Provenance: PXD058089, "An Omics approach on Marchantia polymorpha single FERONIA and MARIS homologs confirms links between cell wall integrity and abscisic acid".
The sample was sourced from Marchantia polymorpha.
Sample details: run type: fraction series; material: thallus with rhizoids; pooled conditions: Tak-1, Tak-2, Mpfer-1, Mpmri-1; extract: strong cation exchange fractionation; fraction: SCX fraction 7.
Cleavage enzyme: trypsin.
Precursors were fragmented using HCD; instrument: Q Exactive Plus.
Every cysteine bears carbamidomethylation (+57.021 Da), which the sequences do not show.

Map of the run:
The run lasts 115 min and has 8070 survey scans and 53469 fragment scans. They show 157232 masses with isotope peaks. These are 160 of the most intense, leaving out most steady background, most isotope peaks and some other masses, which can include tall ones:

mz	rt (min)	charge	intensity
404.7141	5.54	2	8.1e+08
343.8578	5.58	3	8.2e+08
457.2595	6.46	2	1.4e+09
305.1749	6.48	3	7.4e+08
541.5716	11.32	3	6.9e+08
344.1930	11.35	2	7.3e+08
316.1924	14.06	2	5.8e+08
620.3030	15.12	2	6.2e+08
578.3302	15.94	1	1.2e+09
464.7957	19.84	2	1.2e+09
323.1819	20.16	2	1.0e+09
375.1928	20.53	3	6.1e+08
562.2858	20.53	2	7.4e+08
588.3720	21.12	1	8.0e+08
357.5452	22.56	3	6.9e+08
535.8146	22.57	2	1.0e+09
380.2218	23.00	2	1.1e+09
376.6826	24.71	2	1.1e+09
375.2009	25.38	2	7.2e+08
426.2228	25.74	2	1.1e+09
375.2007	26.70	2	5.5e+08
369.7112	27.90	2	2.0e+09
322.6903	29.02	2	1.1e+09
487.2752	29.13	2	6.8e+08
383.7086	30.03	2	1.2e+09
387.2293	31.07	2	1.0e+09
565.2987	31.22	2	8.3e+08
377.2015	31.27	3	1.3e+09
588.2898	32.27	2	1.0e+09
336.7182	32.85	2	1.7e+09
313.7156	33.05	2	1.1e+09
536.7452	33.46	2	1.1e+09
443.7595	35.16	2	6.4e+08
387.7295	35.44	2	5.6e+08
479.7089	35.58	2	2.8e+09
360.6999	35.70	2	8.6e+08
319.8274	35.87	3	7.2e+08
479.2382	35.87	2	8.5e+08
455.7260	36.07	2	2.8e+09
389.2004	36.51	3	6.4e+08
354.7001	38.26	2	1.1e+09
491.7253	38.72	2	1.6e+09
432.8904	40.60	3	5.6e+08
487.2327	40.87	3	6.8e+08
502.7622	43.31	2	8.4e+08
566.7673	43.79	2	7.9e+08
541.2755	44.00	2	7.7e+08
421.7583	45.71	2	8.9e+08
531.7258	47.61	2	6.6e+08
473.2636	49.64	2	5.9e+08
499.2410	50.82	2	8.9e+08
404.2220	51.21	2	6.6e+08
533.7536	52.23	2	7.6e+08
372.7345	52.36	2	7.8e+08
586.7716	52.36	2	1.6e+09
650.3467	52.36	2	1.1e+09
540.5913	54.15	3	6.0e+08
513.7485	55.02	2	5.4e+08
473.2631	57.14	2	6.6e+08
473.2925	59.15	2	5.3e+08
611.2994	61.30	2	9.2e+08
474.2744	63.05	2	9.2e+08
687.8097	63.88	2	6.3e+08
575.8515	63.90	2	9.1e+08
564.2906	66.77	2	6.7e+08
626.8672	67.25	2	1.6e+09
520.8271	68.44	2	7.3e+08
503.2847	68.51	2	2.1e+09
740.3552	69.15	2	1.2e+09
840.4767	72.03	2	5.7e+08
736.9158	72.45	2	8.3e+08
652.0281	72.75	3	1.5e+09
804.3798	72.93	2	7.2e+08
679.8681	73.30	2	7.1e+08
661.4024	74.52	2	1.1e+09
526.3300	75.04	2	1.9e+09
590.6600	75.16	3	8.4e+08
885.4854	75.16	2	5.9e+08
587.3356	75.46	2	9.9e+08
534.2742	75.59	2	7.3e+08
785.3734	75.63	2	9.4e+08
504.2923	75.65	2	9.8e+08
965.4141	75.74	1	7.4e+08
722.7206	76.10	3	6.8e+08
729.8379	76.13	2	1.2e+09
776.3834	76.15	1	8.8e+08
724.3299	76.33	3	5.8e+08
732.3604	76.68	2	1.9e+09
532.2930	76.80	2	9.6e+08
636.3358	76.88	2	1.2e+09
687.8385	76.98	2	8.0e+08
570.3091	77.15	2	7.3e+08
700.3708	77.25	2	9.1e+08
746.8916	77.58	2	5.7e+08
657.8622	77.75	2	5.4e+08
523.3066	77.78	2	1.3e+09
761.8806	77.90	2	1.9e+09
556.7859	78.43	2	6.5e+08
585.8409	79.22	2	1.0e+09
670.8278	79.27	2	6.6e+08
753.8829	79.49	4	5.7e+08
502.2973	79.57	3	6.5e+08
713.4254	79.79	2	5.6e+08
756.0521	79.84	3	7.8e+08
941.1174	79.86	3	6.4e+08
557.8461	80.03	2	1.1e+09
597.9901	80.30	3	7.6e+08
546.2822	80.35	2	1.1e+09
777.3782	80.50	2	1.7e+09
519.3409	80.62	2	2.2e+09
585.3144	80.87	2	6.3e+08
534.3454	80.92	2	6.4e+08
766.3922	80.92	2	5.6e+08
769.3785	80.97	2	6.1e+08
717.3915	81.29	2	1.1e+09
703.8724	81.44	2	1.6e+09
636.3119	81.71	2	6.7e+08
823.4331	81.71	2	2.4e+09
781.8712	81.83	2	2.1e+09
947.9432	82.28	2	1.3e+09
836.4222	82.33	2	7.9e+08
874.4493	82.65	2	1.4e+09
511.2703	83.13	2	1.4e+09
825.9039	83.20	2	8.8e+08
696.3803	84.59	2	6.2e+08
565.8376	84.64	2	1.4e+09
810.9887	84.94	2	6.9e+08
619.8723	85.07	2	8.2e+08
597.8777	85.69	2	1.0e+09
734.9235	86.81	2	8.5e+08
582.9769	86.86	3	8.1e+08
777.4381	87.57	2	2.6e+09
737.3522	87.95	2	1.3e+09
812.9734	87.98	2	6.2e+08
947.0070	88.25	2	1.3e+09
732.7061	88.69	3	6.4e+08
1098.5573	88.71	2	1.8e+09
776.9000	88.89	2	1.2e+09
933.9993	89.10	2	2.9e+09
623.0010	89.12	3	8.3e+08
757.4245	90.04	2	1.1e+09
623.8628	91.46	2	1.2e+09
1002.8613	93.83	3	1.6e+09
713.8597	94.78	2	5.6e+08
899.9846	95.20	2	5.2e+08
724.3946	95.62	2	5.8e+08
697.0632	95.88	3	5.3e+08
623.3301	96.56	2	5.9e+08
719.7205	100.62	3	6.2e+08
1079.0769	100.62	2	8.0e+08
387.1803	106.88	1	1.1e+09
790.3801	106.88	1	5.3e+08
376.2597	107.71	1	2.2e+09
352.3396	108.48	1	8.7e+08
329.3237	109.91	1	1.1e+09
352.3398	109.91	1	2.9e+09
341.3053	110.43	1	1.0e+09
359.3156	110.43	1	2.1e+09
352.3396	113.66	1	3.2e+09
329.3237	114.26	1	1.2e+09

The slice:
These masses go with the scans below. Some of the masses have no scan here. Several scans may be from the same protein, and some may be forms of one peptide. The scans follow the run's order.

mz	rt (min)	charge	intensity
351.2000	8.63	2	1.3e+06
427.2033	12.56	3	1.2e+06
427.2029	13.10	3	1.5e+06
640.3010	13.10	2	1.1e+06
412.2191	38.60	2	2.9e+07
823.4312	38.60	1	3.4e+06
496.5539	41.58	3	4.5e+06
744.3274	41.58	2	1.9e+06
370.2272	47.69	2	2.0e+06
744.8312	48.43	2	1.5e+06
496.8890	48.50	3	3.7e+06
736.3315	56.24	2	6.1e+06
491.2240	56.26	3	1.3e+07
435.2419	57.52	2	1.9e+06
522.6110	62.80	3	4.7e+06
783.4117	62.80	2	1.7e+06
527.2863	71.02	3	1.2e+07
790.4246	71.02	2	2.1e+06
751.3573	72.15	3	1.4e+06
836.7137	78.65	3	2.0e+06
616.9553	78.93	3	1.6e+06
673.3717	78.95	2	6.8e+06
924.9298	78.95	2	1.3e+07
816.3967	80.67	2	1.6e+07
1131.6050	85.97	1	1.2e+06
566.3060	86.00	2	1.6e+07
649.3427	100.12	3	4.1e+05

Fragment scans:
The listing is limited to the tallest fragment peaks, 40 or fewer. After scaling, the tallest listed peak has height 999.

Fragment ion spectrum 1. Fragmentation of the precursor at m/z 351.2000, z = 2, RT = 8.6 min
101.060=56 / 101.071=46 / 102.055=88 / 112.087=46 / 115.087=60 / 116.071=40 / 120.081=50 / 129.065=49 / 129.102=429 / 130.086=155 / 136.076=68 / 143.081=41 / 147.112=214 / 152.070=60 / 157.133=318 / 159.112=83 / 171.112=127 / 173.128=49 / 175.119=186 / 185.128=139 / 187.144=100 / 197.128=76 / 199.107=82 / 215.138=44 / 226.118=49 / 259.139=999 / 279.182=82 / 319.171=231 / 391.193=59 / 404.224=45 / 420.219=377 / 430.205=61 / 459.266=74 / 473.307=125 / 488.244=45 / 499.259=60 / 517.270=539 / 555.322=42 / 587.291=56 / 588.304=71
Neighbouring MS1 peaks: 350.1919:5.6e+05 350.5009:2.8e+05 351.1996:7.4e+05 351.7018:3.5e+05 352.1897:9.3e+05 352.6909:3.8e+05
Assignments: {"112.087": "imm. R-NH3", "157.133": "a2", "171.112": "internal PT-CO", "175.119": "y1", "185.128": "b2", "199.107": "internal PT", "259.139": "y5++", "319.171": "y3", "420.219": "y4", "499.259": "y5-H2O", "517.270": "y5", "588.304": "y6"}
Match: LAPTSGR (0.98)

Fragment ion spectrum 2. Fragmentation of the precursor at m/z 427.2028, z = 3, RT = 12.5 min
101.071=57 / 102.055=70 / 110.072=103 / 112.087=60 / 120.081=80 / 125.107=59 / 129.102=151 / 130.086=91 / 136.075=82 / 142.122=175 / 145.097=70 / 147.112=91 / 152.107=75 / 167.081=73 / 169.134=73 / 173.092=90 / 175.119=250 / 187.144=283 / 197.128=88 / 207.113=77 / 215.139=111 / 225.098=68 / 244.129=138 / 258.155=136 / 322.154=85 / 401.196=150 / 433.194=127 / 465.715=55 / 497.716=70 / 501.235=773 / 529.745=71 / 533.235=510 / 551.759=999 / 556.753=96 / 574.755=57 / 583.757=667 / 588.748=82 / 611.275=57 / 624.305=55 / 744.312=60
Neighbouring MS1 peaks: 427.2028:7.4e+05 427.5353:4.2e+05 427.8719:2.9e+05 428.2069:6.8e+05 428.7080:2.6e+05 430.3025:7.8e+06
Assignments: {"102.055": "imm. E", "112.087": "imm. R-NH3", "175.119": "y1", "187.144": "a2", "197.128": "b2-H2O", "215.139": "b2", "258.155": "y2-CH4SO", "322.154": "y2", "401.196": "y6-CH4SO++", "433.194": "y6++", "465.715": "y7-CH4SO++", "497.716": "y7++", "501.235": "y8-CH4SO++", "533.235": "y8++", "551.759": "y9-CH4SO++", "574.755": "y9-H2O++", "583.757": "y9++"}
Match: LTAEEREEM(+15.99)R (0.99)

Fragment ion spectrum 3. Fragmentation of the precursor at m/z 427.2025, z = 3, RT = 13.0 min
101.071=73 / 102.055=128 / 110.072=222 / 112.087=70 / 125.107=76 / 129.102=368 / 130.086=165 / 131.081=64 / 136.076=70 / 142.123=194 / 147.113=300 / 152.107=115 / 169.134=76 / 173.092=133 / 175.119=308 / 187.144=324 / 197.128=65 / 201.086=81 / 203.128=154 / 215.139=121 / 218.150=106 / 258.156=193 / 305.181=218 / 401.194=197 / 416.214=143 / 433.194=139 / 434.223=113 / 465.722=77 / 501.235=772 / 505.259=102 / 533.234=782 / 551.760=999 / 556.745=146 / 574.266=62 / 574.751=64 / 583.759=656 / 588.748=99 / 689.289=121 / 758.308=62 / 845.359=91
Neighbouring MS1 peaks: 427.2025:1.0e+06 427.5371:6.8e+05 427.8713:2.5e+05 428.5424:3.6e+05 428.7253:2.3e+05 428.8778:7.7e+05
Same precursor as scan 2. The peaks in common include scan 2's b2, y1, y6++, y8++ and y9++.
Assignments: {"102.055": "imm. E", "112.087": "imm. R-NH3", "175.119": "y1", "187.144": "a2", "197.128": "b2-H2O", "215.139": "b2", "258.156": "y2-CH4SO", "401.194": "y6-CH4SO++", "433.194": "y6++", "501.235": "y8-CH4SO++", "533.234": "y8++", "551.760": "y9-CH4SO++", "574.751": "y9-H2O++", "583.759": "y9++"}
Match: LTAEEREEM(+15.99)R (0.90)

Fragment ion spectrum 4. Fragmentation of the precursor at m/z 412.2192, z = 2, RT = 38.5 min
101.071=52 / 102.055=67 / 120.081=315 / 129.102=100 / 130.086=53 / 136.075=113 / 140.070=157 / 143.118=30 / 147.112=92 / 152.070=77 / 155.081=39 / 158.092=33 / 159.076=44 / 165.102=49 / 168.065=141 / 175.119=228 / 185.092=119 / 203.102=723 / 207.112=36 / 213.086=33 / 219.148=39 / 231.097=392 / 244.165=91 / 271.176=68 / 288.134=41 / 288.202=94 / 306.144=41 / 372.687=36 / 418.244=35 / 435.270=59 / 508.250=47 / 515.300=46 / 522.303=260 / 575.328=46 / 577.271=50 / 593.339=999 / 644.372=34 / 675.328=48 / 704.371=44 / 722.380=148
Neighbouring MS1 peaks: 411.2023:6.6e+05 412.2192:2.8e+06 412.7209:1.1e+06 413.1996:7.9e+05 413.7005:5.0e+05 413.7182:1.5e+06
Assignments: {"102.055": "imm. E", "120.081": "imm. F", "158.092": "y1-NH3", "159.076": "internal AS", "175.119": "y1", "203.102": "a2", "213.086": "b2-H2O", "231.097": "b2", "271.176": "y2-NH3", "288.134": "internal ASF-H2O", "288.202": "y2", "306.144": "internal ASF", "418.244": "y3-NH3", "435.270": "y3", "522.303": "y4", "575.328": "y5-H2O", "593.339": "y5", "704.371": "y6-H2O", "722.380": "y6"}
Match: TEASFLR (0.99)

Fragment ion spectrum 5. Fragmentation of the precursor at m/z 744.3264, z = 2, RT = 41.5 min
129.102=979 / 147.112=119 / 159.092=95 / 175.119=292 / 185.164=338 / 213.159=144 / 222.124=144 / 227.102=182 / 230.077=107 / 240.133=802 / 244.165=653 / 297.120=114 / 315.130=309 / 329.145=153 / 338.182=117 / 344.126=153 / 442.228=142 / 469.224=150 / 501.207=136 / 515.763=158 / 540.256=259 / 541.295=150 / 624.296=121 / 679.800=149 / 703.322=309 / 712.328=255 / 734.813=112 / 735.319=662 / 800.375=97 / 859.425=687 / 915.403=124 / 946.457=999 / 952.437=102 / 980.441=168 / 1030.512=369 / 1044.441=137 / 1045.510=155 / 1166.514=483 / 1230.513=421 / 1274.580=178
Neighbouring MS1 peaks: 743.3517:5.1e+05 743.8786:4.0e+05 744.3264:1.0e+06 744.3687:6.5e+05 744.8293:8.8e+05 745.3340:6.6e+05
Assignments: {"175.119": "y1", "240.133": "b2-H2O", "338.182": "y2", "469.224": "y3", "501.207": "b9-H2O++", "540.256": "y4", "679.800": "y11++", "712.328": "parent-CH4SO++", "735.319": "parent-H2O++", "800.375": "y6", "915.403": "y7", "980.441": "y8-CH4SO", "1044.441": "y8", "1166.514": "y10-CH4SO", "1230.513": "y10"}
Match: EKGEEDM(+15.99)IAMYR (0.99)

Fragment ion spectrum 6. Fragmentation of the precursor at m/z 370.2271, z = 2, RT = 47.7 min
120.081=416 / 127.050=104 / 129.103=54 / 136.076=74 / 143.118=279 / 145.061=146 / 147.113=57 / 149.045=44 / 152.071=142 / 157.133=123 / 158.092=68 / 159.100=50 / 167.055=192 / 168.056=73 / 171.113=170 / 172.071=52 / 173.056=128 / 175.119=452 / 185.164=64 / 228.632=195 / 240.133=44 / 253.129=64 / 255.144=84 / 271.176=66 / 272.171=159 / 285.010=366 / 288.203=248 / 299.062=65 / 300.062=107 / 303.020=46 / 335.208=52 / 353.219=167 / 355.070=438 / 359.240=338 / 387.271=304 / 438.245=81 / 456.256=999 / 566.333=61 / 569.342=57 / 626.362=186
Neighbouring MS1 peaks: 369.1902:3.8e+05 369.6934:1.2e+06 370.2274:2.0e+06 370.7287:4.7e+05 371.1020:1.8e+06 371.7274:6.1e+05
Assignments: {"143.118": "a2", "158.092": "y1-NH3", "171.113": "b2", "175.119": "y1", "228.632": "y4++", "255.144": "y2-NH3", "272.171": "y2", "438.245": "y4-H2O", "456.256": "y4", "569.342": "y5"}
Match: GLIPSPR (0.90)

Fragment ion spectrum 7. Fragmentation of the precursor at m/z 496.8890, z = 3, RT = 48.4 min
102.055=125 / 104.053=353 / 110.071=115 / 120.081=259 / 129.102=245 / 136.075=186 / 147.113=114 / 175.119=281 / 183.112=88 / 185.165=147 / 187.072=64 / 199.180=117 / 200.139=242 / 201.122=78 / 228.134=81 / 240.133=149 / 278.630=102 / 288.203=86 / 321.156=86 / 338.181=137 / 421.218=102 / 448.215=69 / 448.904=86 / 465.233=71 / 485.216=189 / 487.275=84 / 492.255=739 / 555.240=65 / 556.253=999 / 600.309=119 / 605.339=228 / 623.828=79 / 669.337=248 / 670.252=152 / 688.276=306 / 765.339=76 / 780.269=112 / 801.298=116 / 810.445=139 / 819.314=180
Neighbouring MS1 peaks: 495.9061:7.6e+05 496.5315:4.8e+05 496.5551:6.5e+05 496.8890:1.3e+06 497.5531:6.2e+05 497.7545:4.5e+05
Assignments: {"102.055": "a1", "104.053": "imm. M", "136.075": "imm. Y", "175.119": "y1", "187.072": "internal GE", "240.133": "b2-H2O", "278.630": "y4++", "321.156": "y2-NH3", "338.181": "y2", "421.218": "y3-CH4SO", "485.216": "y3", "492.255": "y4-CH4SO", "555.240": "b5-H2O", "556.253": "y4", "605.339": "y5-CH4SO", "669.337": "y5", "688.276": "b6", "819.314": "b7"}
Match: EKGEEDMIAM(+15.99)YR as its M+1 isotope (0.99)

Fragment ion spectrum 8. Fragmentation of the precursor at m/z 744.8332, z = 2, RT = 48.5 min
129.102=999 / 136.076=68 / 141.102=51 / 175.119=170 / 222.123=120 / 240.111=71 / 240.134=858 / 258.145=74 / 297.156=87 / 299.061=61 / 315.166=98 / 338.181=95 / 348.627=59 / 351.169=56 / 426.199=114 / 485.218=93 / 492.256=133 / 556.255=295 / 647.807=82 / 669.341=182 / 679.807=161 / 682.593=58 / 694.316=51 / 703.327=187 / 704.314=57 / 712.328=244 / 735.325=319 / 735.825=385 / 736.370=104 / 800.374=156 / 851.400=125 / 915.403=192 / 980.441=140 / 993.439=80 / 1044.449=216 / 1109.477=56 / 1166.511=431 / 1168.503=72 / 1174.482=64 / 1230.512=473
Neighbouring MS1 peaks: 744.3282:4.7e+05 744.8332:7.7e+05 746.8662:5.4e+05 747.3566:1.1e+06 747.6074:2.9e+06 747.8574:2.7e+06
Assignments: {"136.076": "imm. Y", "175.119": "y1", "240.134": "b2-H2O", "258.145": "b2", "297.156": "b3-H2O", "315.166": "b3", "338.181": "y2", "426.199": "b4-H2O", "485.218": "y3", "492.256": "y4-CH4SO", "556.255": "y4", "647.807": "y11-CH4SO++", "669.341": "y5", "679.807": "y11++", "712.328": "parent-CH4SO++", "735.325": "parent-H2O++", "735.825": "parent-H2O++ M+1", "800.374": "y6", "915.403": "y7", "1044.449": "y8", "1166.511": "y10-CH4SO", "1230.512": "y10"}
Match: EKGEEDMIAM(+15.99)YR as its M+1 isotope (0.99)

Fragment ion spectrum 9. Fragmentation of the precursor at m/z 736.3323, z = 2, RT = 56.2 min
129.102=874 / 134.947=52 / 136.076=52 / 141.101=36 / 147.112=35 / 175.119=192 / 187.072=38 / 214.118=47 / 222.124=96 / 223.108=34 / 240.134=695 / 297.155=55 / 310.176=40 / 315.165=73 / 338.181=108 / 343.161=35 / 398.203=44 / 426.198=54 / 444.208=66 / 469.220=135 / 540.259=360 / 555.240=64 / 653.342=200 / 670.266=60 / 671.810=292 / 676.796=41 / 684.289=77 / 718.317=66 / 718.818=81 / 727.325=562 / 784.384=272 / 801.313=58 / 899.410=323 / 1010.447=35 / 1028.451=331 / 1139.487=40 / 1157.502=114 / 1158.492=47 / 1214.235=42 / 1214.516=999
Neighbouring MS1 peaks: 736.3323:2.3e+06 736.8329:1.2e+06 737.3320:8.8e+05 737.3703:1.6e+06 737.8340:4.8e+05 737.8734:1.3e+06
Against scan 5, the neutral mass is about 15.99 Da lighter. The peaks in common include that scan's y1, y2, y3 and y4. Shifted by that mass, divided by the ion's charge: scan 5's y6 to 784.384, y7 to 899.410, y8 to 1028.451, y10 to 1214.516, y11++ to 671.810.
Assignments: {"136.076": "imm. Y", "175.119": "y1", "187.072": "internal GE", "240.134": "b2-H2O", "297.155": "b3-H2O", "315.165": "b3", "338.181": "y2", "426.198": "b4-H2O", "444.208": "b4", "469.220": "y3", "540.259": "y4", "555.240": "b5-H2O", "653.342": "y5", "670.266": "b6-H2O", "671.810": "y11++", "727.325": "parent-H2O++", "784.384": "y6", "801.313": "b7-H2O", "899.410": "y7", "1010.447": "y8-H2O", "1028.451": "y8", "1139.487": "y9-H2O", "1157.502": "y9", "1214.516": "y10"}
Match: EKGEEDMIAMYR (0.99)

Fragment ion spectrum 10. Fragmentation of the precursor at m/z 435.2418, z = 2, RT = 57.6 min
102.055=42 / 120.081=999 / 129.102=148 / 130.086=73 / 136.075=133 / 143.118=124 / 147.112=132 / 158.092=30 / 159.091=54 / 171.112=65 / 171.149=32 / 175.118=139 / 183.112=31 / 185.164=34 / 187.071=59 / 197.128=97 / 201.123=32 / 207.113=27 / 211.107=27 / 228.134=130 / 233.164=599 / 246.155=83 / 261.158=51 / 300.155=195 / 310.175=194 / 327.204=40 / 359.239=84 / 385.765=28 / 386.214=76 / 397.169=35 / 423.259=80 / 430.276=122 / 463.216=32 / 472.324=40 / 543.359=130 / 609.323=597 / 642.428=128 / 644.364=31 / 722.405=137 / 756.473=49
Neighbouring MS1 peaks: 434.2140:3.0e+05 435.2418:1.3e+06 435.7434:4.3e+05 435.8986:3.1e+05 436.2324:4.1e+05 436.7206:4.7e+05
Assignments: {"102.055": "imm. E", "120.081": "imm. F", "129.102": "y1-H2O", "130.086": "y1-NH3", "136.075": "imm. Y", "143.118": "internal IG-CO", "147.112": "y1", "171.112": "internal IG", "187.071": "internal GE", "233.164": "a2", "261.158": "b2", "300.155": "internal IGE", "310.175": "y2", "423.259": "y3", "463.216": "internal GELY", "609.323": "y5", "722.405": "y6"}
Match: FIGELYK (0.98)
Probable second peptide in the scan: INVIVVGR, 2+, precursor 435.28. Ions: y1 175.118, b2 228.134, b3 327.204, y4 430.276, y5 543.359, y6 642.428, y7 756.473

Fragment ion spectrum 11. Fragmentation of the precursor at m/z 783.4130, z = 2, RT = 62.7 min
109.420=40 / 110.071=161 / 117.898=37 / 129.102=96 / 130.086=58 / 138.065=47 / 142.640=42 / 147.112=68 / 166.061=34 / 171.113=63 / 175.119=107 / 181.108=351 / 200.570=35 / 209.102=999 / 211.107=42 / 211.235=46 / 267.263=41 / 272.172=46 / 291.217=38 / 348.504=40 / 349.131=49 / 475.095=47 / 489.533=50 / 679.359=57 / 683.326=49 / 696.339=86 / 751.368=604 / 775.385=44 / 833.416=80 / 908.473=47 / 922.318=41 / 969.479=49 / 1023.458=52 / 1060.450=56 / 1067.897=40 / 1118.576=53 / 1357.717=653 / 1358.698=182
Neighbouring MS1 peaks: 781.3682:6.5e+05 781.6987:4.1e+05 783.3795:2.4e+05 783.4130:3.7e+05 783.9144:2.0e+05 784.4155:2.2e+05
Assignments: {"110.071": "imm. H", "129.102": "y1-H2O", "130.086": "y1-NH3", "147.112": "y1", "181.108": "a2", "209.102": "b2", "679.359": "y13++", "833.416": "y7", "1118.576": "y10", "1357.717": "y13"}
Match: HAPAATLALSEDELK (0.90)

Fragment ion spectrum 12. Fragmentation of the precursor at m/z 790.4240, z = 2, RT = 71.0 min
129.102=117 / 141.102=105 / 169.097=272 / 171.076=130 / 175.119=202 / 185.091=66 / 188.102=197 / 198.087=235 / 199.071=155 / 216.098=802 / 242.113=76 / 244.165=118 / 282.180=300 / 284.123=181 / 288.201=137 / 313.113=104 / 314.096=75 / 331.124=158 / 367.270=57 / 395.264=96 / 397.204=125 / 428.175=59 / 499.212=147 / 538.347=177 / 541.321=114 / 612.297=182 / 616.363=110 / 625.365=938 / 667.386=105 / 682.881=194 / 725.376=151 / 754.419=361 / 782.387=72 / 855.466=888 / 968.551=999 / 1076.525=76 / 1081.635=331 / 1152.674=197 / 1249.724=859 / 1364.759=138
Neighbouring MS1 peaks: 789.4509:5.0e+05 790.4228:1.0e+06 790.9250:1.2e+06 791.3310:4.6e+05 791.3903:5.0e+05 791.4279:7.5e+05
Assignments: {"141.102": "internal PA-CO", "169.097": "internal PA", "175.119": "y1", "188.102": "a2", "198.087": "b2-H2O", "199.071": "b2-NH3", "216.098": "b2", "282.180": "internal PAL", "284.123": "internal DPA", "288.201": "y2", "313.113": "b3-H2O", "314.096": "b3-NH3", "331.124": "b3", "395.264": "internal PALL", "428.175": "b4", "499.212": "b5", "538.347": "y4", "541.321": "y9++", "612.297": "b6", "616.363": "y11-H2O++", "625.365": "y11++", "667.386": "y5", "682.881": "y12++", "725.376": "b7", "754.419": "y6", "855.466": "y7", "968.551": "y8", "1081.635": "y9", "1152.674": "y10", "1249.724": "y11", "1364.759": "y12"}
Match: NTDPALLTSEHILR (0.99)

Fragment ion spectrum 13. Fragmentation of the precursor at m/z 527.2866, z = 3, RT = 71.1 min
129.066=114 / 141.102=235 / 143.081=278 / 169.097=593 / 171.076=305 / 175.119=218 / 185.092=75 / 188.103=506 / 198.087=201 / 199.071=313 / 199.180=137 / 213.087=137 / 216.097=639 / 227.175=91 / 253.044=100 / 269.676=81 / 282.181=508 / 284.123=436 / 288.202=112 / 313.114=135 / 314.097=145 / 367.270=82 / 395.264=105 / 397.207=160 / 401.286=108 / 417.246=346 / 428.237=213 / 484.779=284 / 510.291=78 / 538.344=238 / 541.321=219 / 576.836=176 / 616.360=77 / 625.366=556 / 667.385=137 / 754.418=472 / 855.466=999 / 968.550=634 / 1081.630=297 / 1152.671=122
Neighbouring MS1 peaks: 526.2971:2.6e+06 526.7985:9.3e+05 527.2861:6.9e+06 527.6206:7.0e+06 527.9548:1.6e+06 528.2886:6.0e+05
Same neutral mass as scan 12, in a different charge state and at about the same time. Recurring here: that scan's y5, y6, y7, y8, y9, y9++, y10 and y11++.
Assignments: {"141.102": "internal PA-CO", "169.097": "internal PA", "175.119": "y1", "185.092": "internal DP-CO", "188.103": "a2", "198.087": "b2-H2O", "199.071": "b2-NH3", "199.180": "internal LL-CO", "213.087": "internal DP", "216.097": "b2", "227.175": "internal LL", "269.676": "y4++", "282.181": "internal PAL", "284.123": "internal DPA", "288.202": "y2", "313.114": "b3-H2O", "314.097": "b3-NH3", "395.264": "internal PALL", "397.207": "internal DPAL", "401.286": "y3", "417.246": "y11+++", "428.237": "y7++", "484.779": "y8++", "538.344": "y4", "541.321": "y9++", "576.836": "y10++", "616.360": "y11-H2O++", "625.366": "y11++", "667.385": "y5", "754.418": "y6", "855.466": "y7", "968.550": "y8", "1081.630": "y9", "1152.671": "y10"}
Match: NTDPALLTSEHILR (0.99)

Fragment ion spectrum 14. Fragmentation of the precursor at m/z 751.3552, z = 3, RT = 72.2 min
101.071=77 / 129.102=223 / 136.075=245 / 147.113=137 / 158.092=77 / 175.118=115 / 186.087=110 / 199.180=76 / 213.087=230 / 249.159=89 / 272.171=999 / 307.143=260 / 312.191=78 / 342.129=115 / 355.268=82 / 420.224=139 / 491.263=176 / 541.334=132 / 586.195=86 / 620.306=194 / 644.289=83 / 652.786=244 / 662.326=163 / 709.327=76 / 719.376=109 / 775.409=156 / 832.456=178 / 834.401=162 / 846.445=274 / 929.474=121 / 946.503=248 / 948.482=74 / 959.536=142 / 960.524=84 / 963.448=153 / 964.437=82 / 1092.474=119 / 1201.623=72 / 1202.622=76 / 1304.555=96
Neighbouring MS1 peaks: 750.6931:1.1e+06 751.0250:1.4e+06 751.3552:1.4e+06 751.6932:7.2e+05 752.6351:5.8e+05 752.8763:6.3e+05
Assignments: {"101.071": "imm. Q", "129.102": "y1-H2O", "136.075": "imm. Y", "147.113": "y1", "213.087": "internal PD", "307.143": "y2", "342.129": "internal PDE", "355.268": "b3", "420.224": "y3", "491.263": "y4", "541.334": "b5", "586.195": "internal PDEED", "620.306": "y5", "652.786": "y11++", "719.376": "y6", "832.456": "b7", "834.401": "y7", "929.474": "b8-NH3", "946.503": "b8", "963.448": "y8", "1092.474": "y9", "1304.555": "y11"}
Match: KLLGEYQNPDEEDVEALCK as its M+2 isotope (0.60); or KLLGEYQN(+0.98)PDEEDVEALCK as its M+1 isotope (0.30)
A deamidated peptide is hard to tell from a heavier isotope of the unmodified one.

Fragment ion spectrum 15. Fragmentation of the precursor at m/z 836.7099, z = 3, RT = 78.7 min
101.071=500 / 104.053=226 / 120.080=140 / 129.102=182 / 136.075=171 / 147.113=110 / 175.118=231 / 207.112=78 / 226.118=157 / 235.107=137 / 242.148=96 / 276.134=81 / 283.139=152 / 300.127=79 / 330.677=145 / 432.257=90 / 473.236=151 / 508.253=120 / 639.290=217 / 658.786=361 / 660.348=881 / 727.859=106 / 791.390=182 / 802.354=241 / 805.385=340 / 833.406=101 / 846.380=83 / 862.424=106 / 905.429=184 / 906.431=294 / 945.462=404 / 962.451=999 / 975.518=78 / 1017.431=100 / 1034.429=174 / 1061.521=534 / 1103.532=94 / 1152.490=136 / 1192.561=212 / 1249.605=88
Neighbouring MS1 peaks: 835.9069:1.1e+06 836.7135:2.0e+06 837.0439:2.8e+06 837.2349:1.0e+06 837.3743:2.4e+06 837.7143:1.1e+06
Assignments: {"101.071": "imm. Q", "104.053": "imm. M", "136.075": "imm. Y", "175.118": "y1", "226.118": "internal PQ", "283.139": "b3", "330.677": "y6++", "432.257": "y4", "508.253": "b5", "639.290": "b6", "660.348": "y6", "791.390": "y7", "802.354": "b7", "905.429": "y8", "962.451": "y9", "1061.521": "y10", "1192.561": "y11"}
Match: GPQPQMYSQGNQMVGNMPMSGIR (0.99)

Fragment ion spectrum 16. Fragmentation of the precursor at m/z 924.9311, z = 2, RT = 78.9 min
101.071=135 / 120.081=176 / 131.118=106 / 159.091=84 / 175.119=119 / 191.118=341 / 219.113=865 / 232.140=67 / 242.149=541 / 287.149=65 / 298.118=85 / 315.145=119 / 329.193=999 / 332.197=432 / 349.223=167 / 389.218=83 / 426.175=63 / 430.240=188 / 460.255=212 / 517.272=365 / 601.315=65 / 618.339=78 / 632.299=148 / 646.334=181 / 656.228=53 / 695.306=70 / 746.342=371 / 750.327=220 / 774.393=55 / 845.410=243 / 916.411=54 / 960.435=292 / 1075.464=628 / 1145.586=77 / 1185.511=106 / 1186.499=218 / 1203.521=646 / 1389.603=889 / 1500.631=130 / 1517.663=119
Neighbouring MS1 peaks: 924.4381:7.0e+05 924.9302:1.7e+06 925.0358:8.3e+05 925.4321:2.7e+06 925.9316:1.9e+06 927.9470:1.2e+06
Assignments: {"101.071": "imm. Q", "120.081": "imm. F", "159.091": "imm. W", "175.119": "y1", "191.118": "a2", "219.113": "b2", "232.140": "y2", "242.149": "internal LQ", "287.149": "internal QW-CO", "315.145": "internal QW", "329.193": "y3", "332.197": "b3", "389.218": "internal FLQ", "430.240": "y4", "460.255": "b4", "517.272": "y5", "618.339": "a5", "632.299": "y6", "646.334": "b5", "695.306": "y12++", "746.342": "y7", "750.327": "y13-H2O++", "774.393": "b6", "845.410": "y8", "916.411": "parent-NH3++", "960.435": "y9", "1075.464": "y10", "1185.511": "y11-H2O", "1186.499": "y11-NH3", "1203.521": "y11", "1389.603": "y12", "1500.631": "y13-NH3", "1517.663": "y13"}
Match: AFLQWQDDVNDSTPGR (0.99)

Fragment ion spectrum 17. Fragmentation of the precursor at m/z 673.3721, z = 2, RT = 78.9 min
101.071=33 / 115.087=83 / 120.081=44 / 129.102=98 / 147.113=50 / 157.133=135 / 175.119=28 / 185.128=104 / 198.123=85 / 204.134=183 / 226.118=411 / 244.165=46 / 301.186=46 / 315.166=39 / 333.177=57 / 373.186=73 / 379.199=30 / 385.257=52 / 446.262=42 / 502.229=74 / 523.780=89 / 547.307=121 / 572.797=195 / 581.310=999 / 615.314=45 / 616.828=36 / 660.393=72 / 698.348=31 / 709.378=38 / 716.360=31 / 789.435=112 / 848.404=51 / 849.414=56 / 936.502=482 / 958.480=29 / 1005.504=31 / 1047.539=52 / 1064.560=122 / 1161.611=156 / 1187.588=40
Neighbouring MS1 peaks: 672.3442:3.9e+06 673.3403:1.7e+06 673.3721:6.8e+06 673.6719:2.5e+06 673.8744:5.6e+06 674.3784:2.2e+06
Assignments: {"101.071": "imm. Q", "120.081": "imm. F", "129.102": "y1-H2O", "147.113": "y1", "157.133": "a2", "185.128": "b2", "198.123": "internal PQ-CO", "204.134": "y2", "226.118": "internal PQ", "315.166": "y3-H2O", "333.177": "y3", "373.186": "internal PQF", "446.262": "y4", "502.229": "internal PQFE", "523.780": "y9-H2O++", "547.307": "y5", "572.797": "y10-NH3++", "581.310": "y10++", "615.314": "internal PQFEI", "616.828": "y11++", "660.393": "y6", "716.360": "internal PQFEIT", "789.435": "y7", "936.502": "y8", "1047.539": "y9-NH3", "1064.560": "y9", "1161.611": "y10"}
Match: IAPQFEITLEGK (0.99)

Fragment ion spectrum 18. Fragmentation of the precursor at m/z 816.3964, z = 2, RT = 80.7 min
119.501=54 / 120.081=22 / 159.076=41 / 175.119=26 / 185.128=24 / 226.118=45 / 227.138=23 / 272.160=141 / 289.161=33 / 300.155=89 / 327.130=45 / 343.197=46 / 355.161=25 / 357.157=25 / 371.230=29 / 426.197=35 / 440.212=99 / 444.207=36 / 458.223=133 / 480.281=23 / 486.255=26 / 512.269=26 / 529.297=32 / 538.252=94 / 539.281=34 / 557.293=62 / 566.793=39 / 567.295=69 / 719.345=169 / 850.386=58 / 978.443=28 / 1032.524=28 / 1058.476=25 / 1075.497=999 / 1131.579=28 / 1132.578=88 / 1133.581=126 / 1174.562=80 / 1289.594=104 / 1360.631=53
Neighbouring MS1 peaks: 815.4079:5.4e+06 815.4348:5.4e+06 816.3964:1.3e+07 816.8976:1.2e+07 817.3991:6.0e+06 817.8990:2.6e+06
Assignments: {"120.081": "imm. F", "159.076": "b2", "175.119": "y1", "185.128": "internal AL", "226.118": "internal PQ", "272.160": "b3", "289.161": "y2", "300.155": "internal LAD", "343.197": "b4", "357.157": "internal PQM", "440.212": "b5-H2O", "458.223": "b5", "529.297": "a6", "538.252": "y9++", "539.281": "b6-H2O", "557.293": "b6", "719.345": "y6", "850.386": "y7", "978.443": "y8", "1058.476": "y9-NH3", "1075.497": "y9", "1174.562": "y10", "1289.594": "y11", "1360.631": "y12"}
Match: SALADVPQMPFGENR (0.99)

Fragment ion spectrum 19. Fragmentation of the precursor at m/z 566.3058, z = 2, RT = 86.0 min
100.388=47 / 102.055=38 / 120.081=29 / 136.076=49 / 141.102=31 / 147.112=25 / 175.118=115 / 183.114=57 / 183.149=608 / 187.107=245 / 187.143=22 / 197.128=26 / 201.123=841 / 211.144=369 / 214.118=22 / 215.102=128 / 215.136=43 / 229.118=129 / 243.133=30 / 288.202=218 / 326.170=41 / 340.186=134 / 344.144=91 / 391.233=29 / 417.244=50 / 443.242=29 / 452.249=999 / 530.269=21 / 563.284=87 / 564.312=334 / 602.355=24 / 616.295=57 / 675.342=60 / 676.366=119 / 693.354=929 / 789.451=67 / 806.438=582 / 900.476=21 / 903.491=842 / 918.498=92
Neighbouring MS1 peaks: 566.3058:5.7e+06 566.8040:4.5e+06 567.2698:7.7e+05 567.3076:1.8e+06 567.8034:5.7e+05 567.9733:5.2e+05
Assignments: {"102.055": "imm. E", "120.081": "imm. F", "175.118": "y1", "183.149": "internal LP-CO", "201.123": "a2", "211.144": "internal LP", "215.136": "internal LE-CO", "229.118": "b2", "243.133": "internal LE", "288.202": "y2", "326.170": "b3", "340.186": "internal PLE", "417.244": "y3", "443.242": "y7-H2O++", "452.249": "y7++", "564.312": "y4", "616.295": "internal PLEFE", "675.342": "y5-H2O", "693.354": "y5", "806.438": "y6", "903.491": "y7"}
Match: DLPLEFEIR (0.99)

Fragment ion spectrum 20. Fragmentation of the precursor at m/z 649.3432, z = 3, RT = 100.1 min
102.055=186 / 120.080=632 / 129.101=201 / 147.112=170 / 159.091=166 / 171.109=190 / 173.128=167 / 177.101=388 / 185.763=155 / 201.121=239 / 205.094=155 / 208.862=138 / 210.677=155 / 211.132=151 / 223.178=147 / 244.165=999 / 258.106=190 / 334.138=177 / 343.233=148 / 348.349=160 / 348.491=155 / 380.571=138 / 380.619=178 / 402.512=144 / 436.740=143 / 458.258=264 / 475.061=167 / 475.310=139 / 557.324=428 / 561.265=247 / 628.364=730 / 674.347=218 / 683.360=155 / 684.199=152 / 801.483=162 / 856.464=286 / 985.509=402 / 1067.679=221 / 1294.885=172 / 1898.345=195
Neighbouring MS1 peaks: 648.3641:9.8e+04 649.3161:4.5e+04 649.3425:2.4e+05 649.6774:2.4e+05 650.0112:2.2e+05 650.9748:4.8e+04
Assignments: {"102.055": "imm. E", "120.080": "imm. F", "129.101": "y1-H2O", "147.112": "y1", "173.128": "internal LS-CO", "177.101": "a2", "201.121": "internal LS", "205.094": "b2", "244.165": "y2", "258.106": "internal EQ", "334.138": "b3", "343.233": "y3", "458.258": "y4", "557.324": "y5", "561.265": "b5", "628.364": "y6", "674.347": "b6", "856.464": "y8", "985.509": "y9"}
Match: GFEQVLSSLEDLAVDVPK (0.99)

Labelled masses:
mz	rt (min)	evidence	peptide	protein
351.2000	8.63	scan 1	LAPTSGR	Eukaryotic translation initiation factor 4 gamma 2 (A0A176VZX5)
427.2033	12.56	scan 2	LTAEEREEM(+15.99)R	Eukaryotic translation initiation factor 4 gamma 2 (A0A176VZX5)
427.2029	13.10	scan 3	LTAEEREEM(+15.99)R	Eukaryotic translation initiation factor 4 gamma 2 (A0A176VZX5)
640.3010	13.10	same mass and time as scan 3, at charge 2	LTAEEREEM(+15.99)R	Eukaryotic translation initiation factor 4 gamma 2 (A0A176VZX5)
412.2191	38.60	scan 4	TEASFLR	Eukaryotic translation initiation factor 4 gamma 2 (A0A176VZX5)
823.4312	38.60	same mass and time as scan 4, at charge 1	TEASFLR	Eukaryotic translation initiation factor 4 gamma 2 (A0A176VZX5)
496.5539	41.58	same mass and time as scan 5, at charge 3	EKGEEDM(+15.99)IAMYR	Eukaryotic translation initiation factor 4 gamma 2 (A0A176VZX5)
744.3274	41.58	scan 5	EKGEEDM(+15.99)IAMYR	Eukaryotic translation initiation factor 4 gamma 2 (A0A176VZX5)
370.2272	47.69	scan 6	GLIPSPR	Eukaryotic translation initiation factor 4 gamma 2 (A0A176VZX5)
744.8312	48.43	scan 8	EKGEEDMIAM(+15.99)YR as its M+1 isotope	Eukaryotic translation initiation factor 4 gamma 2 (A0A176VZX5)
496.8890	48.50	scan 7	EKGEEDMIAM(+15.99)YR as its M+1 isotope	Eukaryotic translation initiation factor 4 gamma 2 (A0A176VZX5)
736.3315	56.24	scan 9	EKGEEDMIAMYR	Eukaryotic translation initiation factor 4 gamma 2 (A0A176VZX5)
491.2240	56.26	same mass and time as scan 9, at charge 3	EKGEEDMIAMYR	Eukaryotic translation initiation factor 4 gamma 2 (A0A176VZX5)
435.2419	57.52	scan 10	FIGELYK	Eukaryotic translation initiation factor 4 gamma 2 (A0A176VZX5)
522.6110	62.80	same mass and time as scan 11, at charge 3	HAPAATLALSEDELK	Eukaryotic translation initiation factor 4 gamma 2 (A0A176VZX5)
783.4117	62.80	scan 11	HAPAATLALSEDELK	Eukaryotic translation initiation factor 4 gamma 2 (A0A176VZX5)
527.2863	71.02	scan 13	NTDPALLTSEHILR	Eukaryotic translation initiation factor 4 gamma 2 (A0A176VZX5)
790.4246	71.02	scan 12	NTDPALLTSEHILR	Eukaryotic translation initiation factor 4 gamma 2 (A0A176VZX5)
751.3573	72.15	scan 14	KLLGEYQNPDEEDVEALCK as its M+2 isotope (uncertain)	Eukaryotic translation initiation factor 4 gamma 2 (A0A176VZX5)
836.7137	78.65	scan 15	GPQPQMYSQGNQMVGNMPMSGIR	Eukaryotic translation initiation factor 4 gamma 2 (A0A176VZX5)
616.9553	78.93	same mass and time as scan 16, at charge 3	AFLQWQDDVNDSTPGR	Eukaryotic translation initiation factor 4 gamma 2 (A0A176VZX5)
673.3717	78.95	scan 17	IAPQFEITLEGK	Eukaryotic translation initiation factor 4 gamma 2 (A0A176VZX5)
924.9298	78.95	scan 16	AFLQWQDDVNDSTPGR	Eukaryotic translation initiation factor 4 gamma 2 (A0A176VZX5)
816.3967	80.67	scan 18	SALADVPQMPFGENR	Eukaryotic translation initiation factor 4 gamma 2 (A0A176VZX5)
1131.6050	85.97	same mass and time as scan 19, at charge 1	DLPLEFEIR	Eukaryotic translation initiation factor 4 gamma 2 (A0A176VZX5)
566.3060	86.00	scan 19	DLPLEFEIR	Eukaryotic translation initiation factor 4 gamma 2 (A0A176VZX5)
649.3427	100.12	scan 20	GFEQVLSSLEDLAVDVPK	Eukaryotic translation initiation factor 4 gamma 2 (A0A176VZX5)

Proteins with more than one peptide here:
- Scans 1, 2, 3, 4, 5, 6, 7, 8, 9, 10, 11, 12, 13, 14, 15, 16, 17, 18, 19 and 20: 15 peptides of Eukaryotic translation initiation factor 4 gamma 2 (AXG93_2145s1300, A0A176VZX5). These scans cover residues 1562-1570, 1735-1741, 1877-1886, 1899-1905, 1920-1938, 2048-2070, 2135-2149, 2205-2211, 2244-2258, 2321-2352, 2411-2422, 2492-2498, 2516-2527 and 2588-2603 of its 2629 residues.